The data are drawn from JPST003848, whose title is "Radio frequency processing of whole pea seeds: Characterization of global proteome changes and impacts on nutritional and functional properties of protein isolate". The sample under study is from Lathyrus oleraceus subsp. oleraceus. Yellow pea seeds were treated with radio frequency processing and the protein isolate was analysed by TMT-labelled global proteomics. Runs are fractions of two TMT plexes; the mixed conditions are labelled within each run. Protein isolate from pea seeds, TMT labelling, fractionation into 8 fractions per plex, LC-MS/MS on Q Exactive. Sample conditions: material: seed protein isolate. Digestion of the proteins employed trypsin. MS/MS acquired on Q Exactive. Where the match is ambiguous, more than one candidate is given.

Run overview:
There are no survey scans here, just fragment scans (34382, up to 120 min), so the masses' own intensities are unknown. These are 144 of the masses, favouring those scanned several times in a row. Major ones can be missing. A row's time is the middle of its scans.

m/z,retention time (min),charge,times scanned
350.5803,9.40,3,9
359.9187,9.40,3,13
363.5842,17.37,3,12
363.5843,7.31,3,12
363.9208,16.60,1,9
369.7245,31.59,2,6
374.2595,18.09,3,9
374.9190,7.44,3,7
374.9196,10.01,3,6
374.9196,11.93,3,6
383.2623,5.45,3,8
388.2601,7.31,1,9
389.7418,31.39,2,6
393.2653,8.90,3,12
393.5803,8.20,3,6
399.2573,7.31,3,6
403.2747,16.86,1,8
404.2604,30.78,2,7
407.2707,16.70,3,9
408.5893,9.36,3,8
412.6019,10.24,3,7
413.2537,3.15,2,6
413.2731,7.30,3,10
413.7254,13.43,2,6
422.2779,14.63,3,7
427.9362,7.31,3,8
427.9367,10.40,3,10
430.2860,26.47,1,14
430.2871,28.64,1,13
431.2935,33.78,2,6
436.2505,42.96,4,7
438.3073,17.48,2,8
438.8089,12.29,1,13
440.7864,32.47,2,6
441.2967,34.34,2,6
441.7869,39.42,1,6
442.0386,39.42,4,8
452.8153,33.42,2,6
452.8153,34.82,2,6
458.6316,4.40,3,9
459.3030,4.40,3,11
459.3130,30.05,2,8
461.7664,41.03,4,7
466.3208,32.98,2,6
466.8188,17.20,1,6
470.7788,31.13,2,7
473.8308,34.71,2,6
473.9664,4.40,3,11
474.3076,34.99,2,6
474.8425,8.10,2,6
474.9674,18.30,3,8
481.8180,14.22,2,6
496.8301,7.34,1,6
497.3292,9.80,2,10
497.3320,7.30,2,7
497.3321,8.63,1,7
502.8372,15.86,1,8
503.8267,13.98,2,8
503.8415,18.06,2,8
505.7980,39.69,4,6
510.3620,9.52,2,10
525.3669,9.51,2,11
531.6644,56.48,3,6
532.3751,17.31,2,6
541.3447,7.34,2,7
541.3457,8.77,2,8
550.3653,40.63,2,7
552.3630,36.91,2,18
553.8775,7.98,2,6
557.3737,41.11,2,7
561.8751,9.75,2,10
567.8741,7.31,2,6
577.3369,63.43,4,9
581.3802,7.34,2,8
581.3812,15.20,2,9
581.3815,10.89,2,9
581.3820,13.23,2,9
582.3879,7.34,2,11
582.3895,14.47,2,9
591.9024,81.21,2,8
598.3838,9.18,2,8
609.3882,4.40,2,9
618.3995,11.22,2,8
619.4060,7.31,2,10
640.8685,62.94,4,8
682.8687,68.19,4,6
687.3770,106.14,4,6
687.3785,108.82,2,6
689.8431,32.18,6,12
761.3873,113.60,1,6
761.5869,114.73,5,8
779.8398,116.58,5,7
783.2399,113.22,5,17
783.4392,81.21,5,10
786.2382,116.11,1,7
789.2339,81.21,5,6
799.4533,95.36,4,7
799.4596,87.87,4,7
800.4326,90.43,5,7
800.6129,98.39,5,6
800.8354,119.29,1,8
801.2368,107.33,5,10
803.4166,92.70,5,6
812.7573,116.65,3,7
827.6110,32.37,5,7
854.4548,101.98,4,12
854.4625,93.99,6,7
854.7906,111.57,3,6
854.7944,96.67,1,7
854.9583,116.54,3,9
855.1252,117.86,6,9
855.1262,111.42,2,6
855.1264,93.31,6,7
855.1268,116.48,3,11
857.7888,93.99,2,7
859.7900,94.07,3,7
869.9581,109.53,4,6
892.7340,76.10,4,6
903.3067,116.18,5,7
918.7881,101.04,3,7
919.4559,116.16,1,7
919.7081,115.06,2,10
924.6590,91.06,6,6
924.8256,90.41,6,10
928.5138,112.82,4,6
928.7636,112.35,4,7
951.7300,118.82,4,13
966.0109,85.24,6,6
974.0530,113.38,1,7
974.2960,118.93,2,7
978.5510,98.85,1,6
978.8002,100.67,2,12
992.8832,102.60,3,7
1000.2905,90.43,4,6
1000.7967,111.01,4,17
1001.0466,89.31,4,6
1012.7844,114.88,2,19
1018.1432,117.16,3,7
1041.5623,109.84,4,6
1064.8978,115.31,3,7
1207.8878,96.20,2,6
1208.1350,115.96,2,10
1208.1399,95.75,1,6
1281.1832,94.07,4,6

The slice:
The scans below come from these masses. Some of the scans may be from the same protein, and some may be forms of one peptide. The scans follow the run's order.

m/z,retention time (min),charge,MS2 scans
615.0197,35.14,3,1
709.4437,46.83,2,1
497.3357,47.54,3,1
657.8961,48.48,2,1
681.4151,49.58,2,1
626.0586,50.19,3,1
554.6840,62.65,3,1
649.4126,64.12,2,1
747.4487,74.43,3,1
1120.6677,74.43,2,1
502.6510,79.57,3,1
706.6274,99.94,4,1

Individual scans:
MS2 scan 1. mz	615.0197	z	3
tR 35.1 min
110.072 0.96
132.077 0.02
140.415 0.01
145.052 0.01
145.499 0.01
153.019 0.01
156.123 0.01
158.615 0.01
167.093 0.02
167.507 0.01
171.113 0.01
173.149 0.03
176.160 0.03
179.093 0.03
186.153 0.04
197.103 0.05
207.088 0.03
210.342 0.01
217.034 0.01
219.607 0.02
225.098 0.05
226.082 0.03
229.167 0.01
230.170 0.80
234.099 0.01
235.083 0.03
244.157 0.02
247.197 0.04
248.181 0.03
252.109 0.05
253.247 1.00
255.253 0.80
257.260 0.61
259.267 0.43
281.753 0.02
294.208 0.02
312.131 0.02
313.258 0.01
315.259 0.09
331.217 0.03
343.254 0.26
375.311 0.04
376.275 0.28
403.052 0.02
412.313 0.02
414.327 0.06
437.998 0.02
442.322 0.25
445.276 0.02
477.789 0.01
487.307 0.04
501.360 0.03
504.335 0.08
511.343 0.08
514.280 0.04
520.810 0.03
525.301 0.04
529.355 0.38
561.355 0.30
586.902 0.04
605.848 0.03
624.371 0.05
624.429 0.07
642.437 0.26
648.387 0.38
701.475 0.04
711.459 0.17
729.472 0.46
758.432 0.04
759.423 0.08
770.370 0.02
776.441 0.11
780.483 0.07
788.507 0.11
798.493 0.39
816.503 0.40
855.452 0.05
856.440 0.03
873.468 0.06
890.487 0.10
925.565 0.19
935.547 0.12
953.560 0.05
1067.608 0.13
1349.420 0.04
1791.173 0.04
Labelled peaks:
m/z 376.275: y1
m/z 504.335: y2
m/z 561.355: y3
m/z 648.387: y4
m/z 776.441: y5
m/z 890.487: y6
m/z 514.280: y7^2
m/z 343.254: b1
m/z 442.322: b2
m/z 529.355: b3
m/z 642.437: b4
m/z 729.472: b5
m/z 816.503: b6
m/z 953.560: b7
m/z 1067.608: b8
m/z 487.307: y2-NH3
m/z 244.157: y2-NH3^2
m/z 758.432: y5-H2O
m/z 759.423: y5-NH3
m/z 873.468: y6-NH3
m/z 511.343: b3-H2O
m/z 624.429: b4-H2O
m/z 711.459: b5-H2O
m/z 798.493: b6-H2O
m/z 935.547: b7-H2O
m/z 525.301: b8-H2O^2
m/z 315.259: a1
m/z 414.327: a2
m/z 501.360: a3
m/z 701.475: a5
m/z 788.507: a6
m/z 925.565: a7
m/z 197.103: internal-SH-CO
m/z 207.088: internal-SH-H2O
m/z 225.098: internal-SH
m/z 252.109: internal-HN
m/z 312.131: internal-SSH
m/z 110.072: imm(H)
m/z 230.170: tag ion
Best hit: (tmt)-LVSLSSHNQSGQK(tmt)
How sure: 0.99
Source protein: NAD(P)H-hydrate epimerase (KIW84_051558, A0A9D4WMS2)

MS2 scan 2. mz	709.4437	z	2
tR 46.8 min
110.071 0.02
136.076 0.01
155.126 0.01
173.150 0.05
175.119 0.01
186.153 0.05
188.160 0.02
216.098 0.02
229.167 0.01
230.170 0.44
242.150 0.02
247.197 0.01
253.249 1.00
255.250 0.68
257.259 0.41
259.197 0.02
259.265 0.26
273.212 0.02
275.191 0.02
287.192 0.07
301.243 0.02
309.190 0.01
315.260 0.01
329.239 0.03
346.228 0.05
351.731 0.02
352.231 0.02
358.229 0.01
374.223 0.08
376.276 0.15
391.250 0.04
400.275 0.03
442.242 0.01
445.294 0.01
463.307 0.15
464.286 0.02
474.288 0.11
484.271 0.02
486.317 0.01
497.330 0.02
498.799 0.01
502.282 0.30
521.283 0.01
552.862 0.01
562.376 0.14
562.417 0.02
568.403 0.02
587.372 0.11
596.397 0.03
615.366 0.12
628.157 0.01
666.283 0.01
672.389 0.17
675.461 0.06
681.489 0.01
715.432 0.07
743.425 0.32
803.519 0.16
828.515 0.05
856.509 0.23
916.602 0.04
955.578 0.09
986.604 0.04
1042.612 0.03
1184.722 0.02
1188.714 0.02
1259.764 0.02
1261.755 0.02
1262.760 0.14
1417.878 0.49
Labelled peaks:
m/z 376.276: y1
m/z 463.307: y2
m/z 562.376: y3
m/z 675.461: y4
m/z 803.519: y6
m/z 916.602: y7
m/z 287.192: b1
m/z 374.223: b2
m/z 502.282: b3
m/z 615.366: b4
m/z 672.389: b5
m/z 743.425: b6
m/z 856.509: b7
m/z 955.578: b8
m/z 1042.612: b9
m/z 445.294: y2-H2O
m/z 484.271: b3-H2O
m/z 259.197: a1
m/z 346.228: a2
m/z 474.288: a3
m/z 587.372: a4
m/z 715.432: a6
m/z 828.515: a7
m/z 1417.878: precursor
m/z 242.150: internal-IGA
m/z 230.170: tag ion
Best hit: (tmt)-GSQIGAIVSK(tmt)
How sure: 0.99
Source protein: NAD(P)H-hydrate epimerase (KIW84_051558, A0A9D4WMS2)

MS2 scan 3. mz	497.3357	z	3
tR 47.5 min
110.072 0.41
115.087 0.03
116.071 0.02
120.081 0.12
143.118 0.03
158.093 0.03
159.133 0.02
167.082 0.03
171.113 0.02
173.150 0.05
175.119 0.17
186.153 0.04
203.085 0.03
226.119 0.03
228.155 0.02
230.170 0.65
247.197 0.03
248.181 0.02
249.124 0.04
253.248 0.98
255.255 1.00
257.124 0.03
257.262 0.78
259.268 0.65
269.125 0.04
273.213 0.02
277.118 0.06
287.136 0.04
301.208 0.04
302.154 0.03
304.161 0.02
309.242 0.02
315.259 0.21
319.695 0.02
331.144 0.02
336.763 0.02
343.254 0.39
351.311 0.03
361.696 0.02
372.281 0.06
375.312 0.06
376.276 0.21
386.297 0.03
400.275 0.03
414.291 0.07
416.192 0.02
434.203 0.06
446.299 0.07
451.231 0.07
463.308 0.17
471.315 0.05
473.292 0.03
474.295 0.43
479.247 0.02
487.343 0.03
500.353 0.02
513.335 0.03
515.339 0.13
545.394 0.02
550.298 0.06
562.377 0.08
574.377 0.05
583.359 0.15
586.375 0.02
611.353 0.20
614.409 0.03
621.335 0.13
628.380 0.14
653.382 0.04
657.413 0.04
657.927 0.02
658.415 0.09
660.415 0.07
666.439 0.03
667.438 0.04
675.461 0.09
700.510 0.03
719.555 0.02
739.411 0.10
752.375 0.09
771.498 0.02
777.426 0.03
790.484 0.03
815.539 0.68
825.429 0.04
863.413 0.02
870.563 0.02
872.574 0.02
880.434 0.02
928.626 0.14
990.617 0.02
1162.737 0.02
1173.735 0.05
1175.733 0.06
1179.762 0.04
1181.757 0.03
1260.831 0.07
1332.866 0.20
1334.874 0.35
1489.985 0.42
Labelled peaks:
m/z 376.276: y1
m/z 463.308: y2
m/z 562.377: y3
m/z 675.461: y4
m/z 790.484: y5
m/z 574.377: y6^2
m/z 343.254: b1
m/z 700.510: b2
m/z 815.539: b3
m/z 928.626: b4
m/z 315.259: a1
m/z 1489.985: precursor
m/z 230.170: tag ion
Best hit: (tmt)-LK(tmt)DIVSK(tmt)
How sure: 0.99
Source protein: Monothiol glutaredoxin-S15 (KIW84_058279, A0A9D4X3F2)
Likely also present: (tmt)-LMHQMAVFER (3+, m/z 497.60): y1 175.119, y2 304.161, y3 451.231, b2 474.295, y4 550.298, b3 611.353, y5 621.335, b4 739.411, y6 752.375, y7 880.434

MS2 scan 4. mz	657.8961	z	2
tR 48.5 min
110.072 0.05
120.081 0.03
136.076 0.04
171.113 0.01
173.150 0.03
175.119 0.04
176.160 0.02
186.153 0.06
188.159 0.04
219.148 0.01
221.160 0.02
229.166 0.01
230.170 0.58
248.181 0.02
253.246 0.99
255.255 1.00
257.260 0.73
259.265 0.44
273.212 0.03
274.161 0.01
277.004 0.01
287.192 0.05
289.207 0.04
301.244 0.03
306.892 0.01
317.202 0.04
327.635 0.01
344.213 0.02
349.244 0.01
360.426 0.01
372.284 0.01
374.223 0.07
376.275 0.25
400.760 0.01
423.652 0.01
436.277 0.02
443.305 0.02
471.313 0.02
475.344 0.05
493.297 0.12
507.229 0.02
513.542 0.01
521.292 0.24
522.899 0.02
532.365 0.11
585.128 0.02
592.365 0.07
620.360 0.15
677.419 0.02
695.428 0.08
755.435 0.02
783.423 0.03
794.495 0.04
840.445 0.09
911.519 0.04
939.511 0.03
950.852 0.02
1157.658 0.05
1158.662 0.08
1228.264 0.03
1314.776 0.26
Labelled peaks:
m/z 376.275: y1
m/z 475.344: y2
m/z 532.365: y3
m/z 695.428: y4
m/z 794.495: y5
m/z 317.202: b1
m/z 374.223: b2
m/z 521.292: b3
m/z 620.360: b4
m/z 783.423: b5
m/z 840.445: b6
m/z 939.511: b7
m/z 677.419: y4-H2O
m/z 289.207: a1
m/z 493.297: a3
m/z 592.365: a4
m/z 911.519: a7
m/z 1314.776: precursor
m/z 120.081: imm(F)
m/z 136.076: imm(Y)
m/z 230.170: tag ion
Best hit: (tmt)-SGFVYGVK(tmt)
How sure: 0.99
Source protein: Dihydroorotase, mitochondrial (KIW84_073797, A0A9D4VPV0)

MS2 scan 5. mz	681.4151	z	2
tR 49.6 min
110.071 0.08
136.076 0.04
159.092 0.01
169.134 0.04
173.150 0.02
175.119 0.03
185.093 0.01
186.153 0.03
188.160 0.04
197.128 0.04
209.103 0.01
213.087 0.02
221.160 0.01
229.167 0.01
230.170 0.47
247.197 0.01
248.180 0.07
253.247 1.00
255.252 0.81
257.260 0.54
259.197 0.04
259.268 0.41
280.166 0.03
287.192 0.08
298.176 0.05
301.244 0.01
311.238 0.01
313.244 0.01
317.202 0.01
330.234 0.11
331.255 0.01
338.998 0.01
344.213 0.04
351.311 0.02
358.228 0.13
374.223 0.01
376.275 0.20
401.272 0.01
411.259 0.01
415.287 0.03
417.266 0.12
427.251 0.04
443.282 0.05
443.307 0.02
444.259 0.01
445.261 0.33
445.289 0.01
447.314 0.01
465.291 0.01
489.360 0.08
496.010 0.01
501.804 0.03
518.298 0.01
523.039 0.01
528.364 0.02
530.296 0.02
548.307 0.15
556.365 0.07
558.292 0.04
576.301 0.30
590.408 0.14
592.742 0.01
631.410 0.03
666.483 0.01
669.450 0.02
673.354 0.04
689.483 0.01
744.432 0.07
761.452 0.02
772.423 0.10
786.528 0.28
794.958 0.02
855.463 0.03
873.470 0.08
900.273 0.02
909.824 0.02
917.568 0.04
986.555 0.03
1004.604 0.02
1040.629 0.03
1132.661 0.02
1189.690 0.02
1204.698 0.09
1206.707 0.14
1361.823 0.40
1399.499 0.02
Labelled peaks:
m/z 376.275: y1
m/z 489.360: y2
m/z 590.408: y3
m/z 786.528: y5
m/z 917.568: y6
m/z 1004.604: y7
m/z 287.192: b1
m/z 358.228: b2
m/z 445.261: b3
m/z 576.301: b4
m/z 673.354: b5
m/z 772.423: b6
m/z 873.470: b7
m/z 986.555: b8
m/z 427.251: b3-H2O
m/z 558.292: b4-H2O
m/z 855.463: b7-H2O
m/z 259.197: a1
m/z 330.234: a2
m/z 417.266: a3
m/z 548.307: a4
m/z 744.432: a6
m/z 1361.823: precursor
m/z 280.166: internal-PVT-H2O
m/z 298.176: internal-PVT
m/z 411.259: internal-PVTL
m/z 230.170: tag ion
Best hit: (tmt)-GASMPVTLK(tmt)
How sure: 0.99
Source protein: galactinol--sucrose galactosyltransferase (KIW84_062841, A0A9D5A611)

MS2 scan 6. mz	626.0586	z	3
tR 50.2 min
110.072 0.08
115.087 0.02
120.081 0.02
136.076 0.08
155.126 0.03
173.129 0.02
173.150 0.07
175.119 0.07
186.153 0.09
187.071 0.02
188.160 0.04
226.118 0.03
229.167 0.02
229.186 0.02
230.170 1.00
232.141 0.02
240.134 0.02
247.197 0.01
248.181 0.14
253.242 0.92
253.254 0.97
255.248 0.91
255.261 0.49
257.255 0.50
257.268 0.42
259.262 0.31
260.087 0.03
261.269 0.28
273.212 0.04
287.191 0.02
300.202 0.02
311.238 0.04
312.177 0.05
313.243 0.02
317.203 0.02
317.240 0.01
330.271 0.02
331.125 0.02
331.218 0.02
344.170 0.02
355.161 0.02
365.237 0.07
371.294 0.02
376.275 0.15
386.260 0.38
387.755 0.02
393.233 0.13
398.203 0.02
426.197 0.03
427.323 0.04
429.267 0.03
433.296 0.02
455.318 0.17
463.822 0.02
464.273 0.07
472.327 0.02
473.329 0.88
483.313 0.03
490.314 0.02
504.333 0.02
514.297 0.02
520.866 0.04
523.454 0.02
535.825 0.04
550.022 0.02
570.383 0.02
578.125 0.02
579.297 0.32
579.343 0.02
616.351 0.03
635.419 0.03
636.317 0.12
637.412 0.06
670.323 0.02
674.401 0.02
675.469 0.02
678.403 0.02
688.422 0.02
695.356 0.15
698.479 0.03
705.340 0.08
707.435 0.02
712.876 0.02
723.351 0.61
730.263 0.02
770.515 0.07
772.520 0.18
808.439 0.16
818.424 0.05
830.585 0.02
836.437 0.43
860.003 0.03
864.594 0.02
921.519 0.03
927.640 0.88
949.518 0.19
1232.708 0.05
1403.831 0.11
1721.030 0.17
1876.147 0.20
Labelled peaks:
m/z 376.275: y1
m/z 473.329: y2
m/z 830.585: y3
m/z 927.640: y4
m/z 520.866: y5^2
m/z 393.233: b1
m/z 464.273: b2
m/z 579.297: b3
m/z 636.317: b4
m/z 723.351: b5
m/z 836.437: b6
m/z 949.518: b7
m/z 1403.831: b9
m/z 455.318: y2-H2O
m/z 705.340: b5-H2O
m/z 818.424: b6-H2O
m/z 365.237: a1
m/z 695.356: a5
m/z 808.439: a6
m/z 921.519: a7
m/z 1876.147: precursor
m/z 260.087: internal-DGS
m/z 331.125: internal-ADGS
m/z 136.076: imm(Y)
m/z 230.170: tag ion
Best hit: (tmt)-YADGSLIPK(tmt)PK(tmt)
How sure: 0.99
Source protein: NAD(P)H-hydrate epimerase (KIW84_051558, A0A9D4WMS2)

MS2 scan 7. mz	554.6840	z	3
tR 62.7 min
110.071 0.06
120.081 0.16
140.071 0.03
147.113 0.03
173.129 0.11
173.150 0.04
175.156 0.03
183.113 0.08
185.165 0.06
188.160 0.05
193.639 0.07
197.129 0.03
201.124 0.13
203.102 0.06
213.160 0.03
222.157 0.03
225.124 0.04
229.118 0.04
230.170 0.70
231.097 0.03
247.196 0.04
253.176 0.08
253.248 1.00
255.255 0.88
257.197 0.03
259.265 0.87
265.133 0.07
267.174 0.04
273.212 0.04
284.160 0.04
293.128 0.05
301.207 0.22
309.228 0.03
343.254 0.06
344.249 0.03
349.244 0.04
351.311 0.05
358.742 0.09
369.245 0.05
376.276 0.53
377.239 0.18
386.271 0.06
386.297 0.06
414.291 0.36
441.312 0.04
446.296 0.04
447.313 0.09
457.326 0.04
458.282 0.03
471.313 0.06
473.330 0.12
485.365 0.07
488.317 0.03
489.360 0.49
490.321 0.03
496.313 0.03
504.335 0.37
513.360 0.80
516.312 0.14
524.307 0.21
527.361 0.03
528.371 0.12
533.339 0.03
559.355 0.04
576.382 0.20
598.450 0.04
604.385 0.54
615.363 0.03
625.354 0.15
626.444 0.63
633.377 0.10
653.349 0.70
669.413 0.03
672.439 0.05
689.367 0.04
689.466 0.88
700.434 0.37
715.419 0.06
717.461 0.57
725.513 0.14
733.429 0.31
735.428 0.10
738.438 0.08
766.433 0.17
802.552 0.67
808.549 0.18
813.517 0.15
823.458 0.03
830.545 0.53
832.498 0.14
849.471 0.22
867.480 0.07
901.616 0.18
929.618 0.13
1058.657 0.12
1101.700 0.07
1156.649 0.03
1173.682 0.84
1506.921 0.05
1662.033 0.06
Labelled peaks:
m/z 376.276: y1
m/z 489.360: y2
m/z 733.429: y4
m/z 832.498: y5
m/z 377.239: y8^3
m/z 386.271: b1
m/z 193.639: b1^2
m/z 533.339: b2
m/z 267.174: b2^2
m/z 717.461: b4
m/z 830.545: b5
m/z 929.618: b6
m/z 1058.657: b7
m/z 1173.682: b8
m/z 715.419: y4-H2O
m/z 516.312: b2-NH3
m/z 700.434: b4-NH3
m/z 813.517: b5-NH3
m/z 1156.649: b8-NH3
m/z 576.382: a3
m/z 689.466: a4
m/z 802.552: a5
m/z 901.616: a6
m/z 1662.033: precursor
m/z 120.081: imm(F)
m/z 230.170: tag ion
Best hit: (tmt)-RFALLVEDLK(tmt)
How sure: 0.99
Source protein: Glutaredoxin-dependent peroxiredoxin (KIW84_011122, A0A9D4YLS3)

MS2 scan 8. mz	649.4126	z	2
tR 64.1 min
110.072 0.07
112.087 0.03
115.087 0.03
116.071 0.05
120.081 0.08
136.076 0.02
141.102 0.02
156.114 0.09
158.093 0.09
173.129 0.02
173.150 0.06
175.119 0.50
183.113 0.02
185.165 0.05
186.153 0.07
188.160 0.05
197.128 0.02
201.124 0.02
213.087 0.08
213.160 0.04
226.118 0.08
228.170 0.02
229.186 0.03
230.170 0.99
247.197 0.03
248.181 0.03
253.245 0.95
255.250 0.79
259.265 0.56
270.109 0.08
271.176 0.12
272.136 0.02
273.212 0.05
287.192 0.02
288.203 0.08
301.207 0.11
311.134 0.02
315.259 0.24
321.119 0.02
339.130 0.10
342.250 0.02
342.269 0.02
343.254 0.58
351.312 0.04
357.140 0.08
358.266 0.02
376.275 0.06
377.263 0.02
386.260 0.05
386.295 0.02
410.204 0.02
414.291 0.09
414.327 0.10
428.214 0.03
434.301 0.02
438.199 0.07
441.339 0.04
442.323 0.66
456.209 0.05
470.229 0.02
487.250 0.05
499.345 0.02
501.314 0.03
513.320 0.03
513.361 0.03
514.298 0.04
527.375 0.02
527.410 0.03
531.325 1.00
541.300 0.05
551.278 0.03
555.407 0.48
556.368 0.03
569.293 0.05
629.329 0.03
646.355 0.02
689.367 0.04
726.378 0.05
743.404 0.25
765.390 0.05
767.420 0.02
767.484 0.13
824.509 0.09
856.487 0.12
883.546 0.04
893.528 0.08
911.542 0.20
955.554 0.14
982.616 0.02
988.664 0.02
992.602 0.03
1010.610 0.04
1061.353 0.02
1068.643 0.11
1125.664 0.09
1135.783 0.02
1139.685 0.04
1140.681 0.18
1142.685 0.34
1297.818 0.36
Labelled peaks:
m/z 175.119: y1
m/z 288.203: y2
m/z 531.325: y5
m/z 646.355: y6
m/z 743.404: y7
m/z 856.487: y8
m/z 955.554: y9
m/z 343.254: b1
m/z 442.323: b2
m/z 555.407: b3
m/z 767.484: b5
m/z 824.509: b6
m/z 911.542: b7
m/z 1010.610: b8
m/z 158.093: y1-NH3
m/z 271.176: y2-NH3
m/z 513.320: y5-H2O
m/z 514.298: y5-NH3
m/z 629.329: y6-NH3
m/z 726.378: y7-NH3
m/z 893.528: b7-H2O
m/z 992.602: b8-H2O
m/z 315.259: a1
m/z 414.327: a2
m/z 527.410: a3
m/z 883.546: a7
m/z 982.616: a8
m/z 185.165: internal-VL-CO
m/z 213.087: internal-PD
m/z 213.160: internal-VL
m/z 270.109: internal-PDG
m/z 357.140: internal-PDGS
m/z 456.209: internal-PDGSV
m/z 569.293: internal-PDGSVL
m/z 112.087: imm(R-NH3)
m/z 230.170: tag ion
Best hit: (tmt)-LVLPDGSVLR
How sure: 0.90
Source protein: galactinol--sucrose galactosyltransferase (KIW84_062841, A0A9D5A611)

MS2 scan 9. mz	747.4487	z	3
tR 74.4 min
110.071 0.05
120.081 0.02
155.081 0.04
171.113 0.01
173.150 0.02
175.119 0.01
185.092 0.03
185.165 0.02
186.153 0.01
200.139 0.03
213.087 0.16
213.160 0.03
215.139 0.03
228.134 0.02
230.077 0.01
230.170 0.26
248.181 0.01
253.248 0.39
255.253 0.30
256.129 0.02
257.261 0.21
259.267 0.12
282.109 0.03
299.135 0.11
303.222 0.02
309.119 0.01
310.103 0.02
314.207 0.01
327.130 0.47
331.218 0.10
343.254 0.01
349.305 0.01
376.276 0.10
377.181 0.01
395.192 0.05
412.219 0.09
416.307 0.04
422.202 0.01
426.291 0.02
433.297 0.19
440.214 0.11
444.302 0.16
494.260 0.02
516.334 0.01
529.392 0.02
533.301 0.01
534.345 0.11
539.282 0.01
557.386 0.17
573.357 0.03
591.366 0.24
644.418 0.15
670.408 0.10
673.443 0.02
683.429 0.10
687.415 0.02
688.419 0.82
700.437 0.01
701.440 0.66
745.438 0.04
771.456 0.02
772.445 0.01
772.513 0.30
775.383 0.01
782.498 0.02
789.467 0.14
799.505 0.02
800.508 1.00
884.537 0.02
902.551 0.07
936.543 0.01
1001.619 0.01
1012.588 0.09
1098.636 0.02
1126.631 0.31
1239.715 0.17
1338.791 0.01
Labelled peaks:
m/z 376.276: y1
m/z 433.297: y2
m/z 534.345: y3
m/z 591.366: y4
m/z 688.419: y5
m/z 789.467: y6
m/z 902.551: y7
m/z 1001.619: y8
m/z 331.218: b1
m/z 444.302: b2
m/z 557.386: b3
m/z 644.418: b4
m/z 701.440: b5
m/z 800.508: b6
m/z 1012.588: b8
m/z 1126.631: b9
m/z 1239.715: b10
m/z 1338.791: b11
m/z 516.334: y3-H2O
m/z 573.357: y4-H2O
m/z 670.408: y5-H2O
m/z 771.456: y6-H2O
m/z 772.445: y6-NH3
m/z 884.537: y7-H2O
m/z 426.291: b2-H2O
m/z 683.429: b5-H2O
m/z 782.498: b6-H2O
m/z 303.222: a1
m/z 416.307: a2
m/z 529.392: a3
m/z 673.443: a5
m/z 772.513: a6
m/z 1098.636: a9
m/z 155.081: internal-PG
m/z 185.092: internal-PD-CO
m/z 185.165: internal-IV-CO
m/z 200.139: internal-NI-CO
m/z 213.087: internal-PD
m/z 213.160: internal-IV
m/z 215.139: internal-LT
m/z 228.134: internal-NI
m/z 230.077: internal-DN
m/z 256.129: internal-TPG
m/z 314.207: internal-ILS
m/z 327.130: internal-PDN
m/z 440.214: internal-PDNI
m/z 539.282: internal-PDNIV
m/z 230.170: tag ion
Best hit: (tmt)-TILSGVPDNIVLTPGTGK(tmt)
How sure: 0.99
Source protein: galactinol--sucrose galactosyltransferase (KIW84_062841, A0A9D5A611)

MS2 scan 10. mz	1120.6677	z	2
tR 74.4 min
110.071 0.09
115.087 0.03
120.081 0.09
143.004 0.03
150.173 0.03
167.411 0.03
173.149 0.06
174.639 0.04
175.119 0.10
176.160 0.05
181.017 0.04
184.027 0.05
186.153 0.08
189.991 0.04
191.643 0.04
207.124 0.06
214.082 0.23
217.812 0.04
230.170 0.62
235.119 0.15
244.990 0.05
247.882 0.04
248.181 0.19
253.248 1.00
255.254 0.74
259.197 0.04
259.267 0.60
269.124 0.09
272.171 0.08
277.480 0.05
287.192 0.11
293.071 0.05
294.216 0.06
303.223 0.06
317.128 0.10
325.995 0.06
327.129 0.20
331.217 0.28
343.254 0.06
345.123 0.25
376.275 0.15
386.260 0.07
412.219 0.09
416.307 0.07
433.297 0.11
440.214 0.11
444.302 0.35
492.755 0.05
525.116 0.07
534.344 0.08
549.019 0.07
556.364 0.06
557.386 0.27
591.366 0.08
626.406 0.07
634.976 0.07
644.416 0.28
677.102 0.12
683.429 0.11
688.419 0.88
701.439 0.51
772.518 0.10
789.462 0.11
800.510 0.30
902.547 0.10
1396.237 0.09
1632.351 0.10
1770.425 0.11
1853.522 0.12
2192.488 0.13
Same neutral mass as scan 9, at another charge and at about the same time. The peaks in common include that scan's b6, y1, y2, y3, y4, y5, y6 and y7.
Labelled peaks:
m/z 376.275: y1
m/z 433.297: y2
m/z 534.344: y3
m/z 591.366: y4
m/z 688.419: y5
m/z 789.462: y6
m/z 902.547: y7
m/z 331.217: b1
m/z 444.302: b2
m/z 557.386: b3
m/z 644.416: b4
m/z 701.439: b5
m/z 800.510: b6
m/z 626.406: b4-H2O
m/z 683.429: b5-H2O
m/z 303.223: a1
m/z 416.307: a2
m/z 772.518: a6
m/z 327.129: internal-PDN
m/z 440.214: internal-PDNI
m/z 230.170: tag ion
Best hit: (tmt)-TILSGVPDNIVLTPGTGK(tmt)
How sure: 0.99
Source protein: galactinol--sucrose galactosyltransferase (KIW84_062841, A0A9D5A611)

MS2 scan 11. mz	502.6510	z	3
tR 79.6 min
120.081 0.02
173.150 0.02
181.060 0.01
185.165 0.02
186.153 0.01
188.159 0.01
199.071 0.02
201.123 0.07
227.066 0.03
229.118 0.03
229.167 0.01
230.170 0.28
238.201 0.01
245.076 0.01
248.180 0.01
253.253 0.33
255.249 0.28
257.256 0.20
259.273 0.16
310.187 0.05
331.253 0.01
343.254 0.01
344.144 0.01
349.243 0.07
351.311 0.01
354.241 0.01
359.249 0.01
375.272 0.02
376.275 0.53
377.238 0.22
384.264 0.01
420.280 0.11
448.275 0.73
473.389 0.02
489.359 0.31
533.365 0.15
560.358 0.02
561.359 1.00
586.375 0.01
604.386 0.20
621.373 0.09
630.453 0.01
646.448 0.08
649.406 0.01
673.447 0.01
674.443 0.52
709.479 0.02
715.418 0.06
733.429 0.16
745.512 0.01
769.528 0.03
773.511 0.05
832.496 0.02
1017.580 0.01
Against scan 7, this peptide measures about 156.10 Da lighter. Shared peaks include scan 7's y1, y2, y4 and y5. Moved by the same mass: scan 7's b2 to 377.238 (b1 here), b4 to 561.359 (b3 here), b5 to 674.443 (b4 here), b6 to 773.511 (b5 here), b8 to 1017.580 (b7 here).
Labelled peaks:
m/z 376.275: y1
m/z 489.359: y2
m/z 604.386: y3
m/z 733.429: y4
m/z 832.496: y5
m/z 377.238: b1
m/z 448.275: b2
m/z 561.359: b3
m/z 674.443: b4
m/z 773.511: b5
m/z 1017.580: b7
m/z 359.249: y1-NH3
m/z 586.375: y3-H2O
m/z 715.418: y4-H2O
m/z 349.243: a1
m/z 420.280: a2
m/z 533.365: a3
m/z 646.448: a4
m/z 745.512: a5
m/z 201.123: internal-VE-CO
m/z 227.066: internal-ED-H2O
m/z 229.118: internal-VE
m/z 245.076: internal-ED
m/z 344.144: internal-VED
m/z 120.081: imm(F)
m/z 230.170: tag ion
Best hit: (tmt)-FALLVEDLK(tmt)
How sure: 0.99
Source protein: Glutaredoxin-dependent peroxiredoxin (KIW84_011122, A0A9D4YLS3)

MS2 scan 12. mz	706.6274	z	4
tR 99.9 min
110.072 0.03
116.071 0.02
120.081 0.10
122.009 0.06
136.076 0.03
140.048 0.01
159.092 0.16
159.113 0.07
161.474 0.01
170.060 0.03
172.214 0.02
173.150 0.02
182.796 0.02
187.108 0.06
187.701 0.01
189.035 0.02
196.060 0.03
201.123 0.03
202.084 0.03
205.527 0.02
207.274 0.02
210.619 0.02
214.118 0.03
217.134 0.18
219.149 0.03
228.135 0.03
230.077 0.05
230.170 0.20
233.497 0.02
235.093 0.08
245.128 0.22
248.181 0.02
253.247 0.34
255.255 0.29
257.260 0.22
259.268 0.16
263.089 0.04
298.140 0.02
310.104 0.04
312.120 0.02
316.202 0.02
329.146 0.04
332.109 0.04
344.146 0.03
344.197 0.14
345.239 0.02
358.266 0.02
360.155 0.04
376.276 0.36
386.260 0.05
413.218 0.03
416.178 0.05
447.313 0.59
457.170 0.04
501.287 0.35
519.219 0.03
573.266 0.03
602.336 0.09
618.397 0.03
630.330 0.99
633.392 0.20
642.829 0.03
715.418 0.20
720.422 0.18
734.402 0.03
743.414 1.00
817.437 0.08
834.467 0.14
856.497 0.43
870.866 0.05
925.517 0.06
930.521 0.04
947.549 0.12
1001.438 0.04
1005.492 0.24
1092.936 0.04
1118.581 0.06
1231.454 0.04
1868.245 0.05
Labelled peaks:
m/z 376.276: y1
m/z 447.313: y2
m/z 633.392: y3
m/z 720.422: y4
m/z 834.467: y5
m/z 947.549: y6
m/z 386.260: b2
m/z 501.287: b3
m/z 630.330: b4
m/z 743.414: b5
m/z 856.497: b6
m/z 1005.492: b7
m/z 1118.581: b8
m/z 817.437: y5-NH3
m/z 930.521: y6-NH3
m/z 358.266: a2
m/z 602.336: a4
m/z 715.418: a5
m/z 159.113: internal-SV-CO
m/z 187.108: internal-SV
m/z 201.123: internal-IS
m/z 202.084: internal-NS
m/z 214.118: internal-VN
m/z 217.134: internal-PF-CO
m/z 228.135: internal-LN
m/z 230.077: internal-ND
m/z 235.093: internal-IC[+45.9877]-CO
m/z 245.128: internal-PF
m/z 263.089: internal-IC[+45.9877]
m/z 329.146: internal-VND
m/z 344.146: internal-VDE
m/z 344.197: internal-PFV
m/z 360.155: internal-DPF
m/z 416.178: internal-SVND
m/z 120.081: imm(F)
m/z 159.092: imm(W)
m/z 230.170: tag ion
Best hit: [+229.1629]-GVDEIIC[+45.9877]ISVNDPFVLNSWAK[+229.1629]
How sure: 0.90
Source protein: Glutaredoxin-dependent peroxiredoxin (KIW84_011122, A0A9D4YLS3)

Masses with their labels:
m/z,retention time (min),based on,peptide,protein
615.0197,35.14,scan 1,(tmt)-LVSLSSHNQSGQK(tmt),NAD(P)H-hydrate epimerase (A0A9D4WMS2)
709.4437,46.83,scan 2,(tmt)-GSQIGAIVSK(tmt),NAD(P)H-hydrate epimerase (A0A9D4WMS2)
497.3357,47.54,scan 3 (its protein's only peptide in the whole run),(tmt)-LK(tmt)DIVSK(tmt),Monothiol glutaredoxin-S15 (A0A9D4X3F2) (rests on one peptide)
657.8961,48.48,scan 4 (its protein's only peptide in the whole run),(tmt)-SGFVYGVK(tmt),"Dihydroorotase, mitochondrial (A0A9D4VPV0) (rests on one peptide)"
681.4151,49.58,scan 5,(tmt)-GASMPVTLK(tmt),galactinol--sucrose galactosyltransferase (A0A9D5A611)
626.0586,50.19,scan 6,(tmt)-YADGSLIPK(tmt)PK(tmt),NAD(P)H-hydrate epimerase (A0A9D4WMS2)
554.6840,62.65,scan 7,(tmt)-RFALLVEDLK(tmt),Glutaredoxin-dependent peroxiredoxin (A0A9D4YLS3)
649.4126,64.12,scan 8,(tmt)-LVLPDGSVLR,galactinol--sucrose galactosyltransferase (A0A9D5A611)
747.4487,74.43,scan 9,(tmt)-TILSGVPDNIVLTPGTGK(tmt),galactinol--sucrose galactosyltransferase (A0A9D5A611)
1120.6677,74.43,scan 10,(tmt)-TILSGVPDNIVLTPGTGK(tmt),galactinol--sucrose galactosyltransferase (A0A9D5A611)
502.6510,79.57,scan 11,(tmt)-FALLVEDLK(tmt),Glutaredoxin-dependent peroxiredoxin (A0A9D4YLS3)
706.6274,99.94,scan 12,[+229.1629]-GVDEIIC[+45.9877]ISVNDPFVLNSWAK[+229.1629],Glutaredoxin-dependent peroxiredoxin (A0A9D4YLS3)

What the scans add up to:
- Scans 1, 2 and 6: 3 peptides of NAD(P)H-hydrate epimerase (KIW84_051558, A0A9D4WMS2). These scans cover residues 227-239, 452-461 and 483-493 of its 539 residues.
- Scans 5, 8, 9 and 10: 3 peptides of galactinol--sucrose galactosyltransferase (KIW84_062841, A0A9D5A611). These scans cover residues 51-68, 547-556 and 659-667 of its 776 residues.
- Scans 7, 11 and 12: 3 peptides of Glutaredoxin-dependent peroxiredoxin (KIW84_011122, A0A9D4YLS3). These scans cover residues 70-90 and 129-138 of its 162 residues.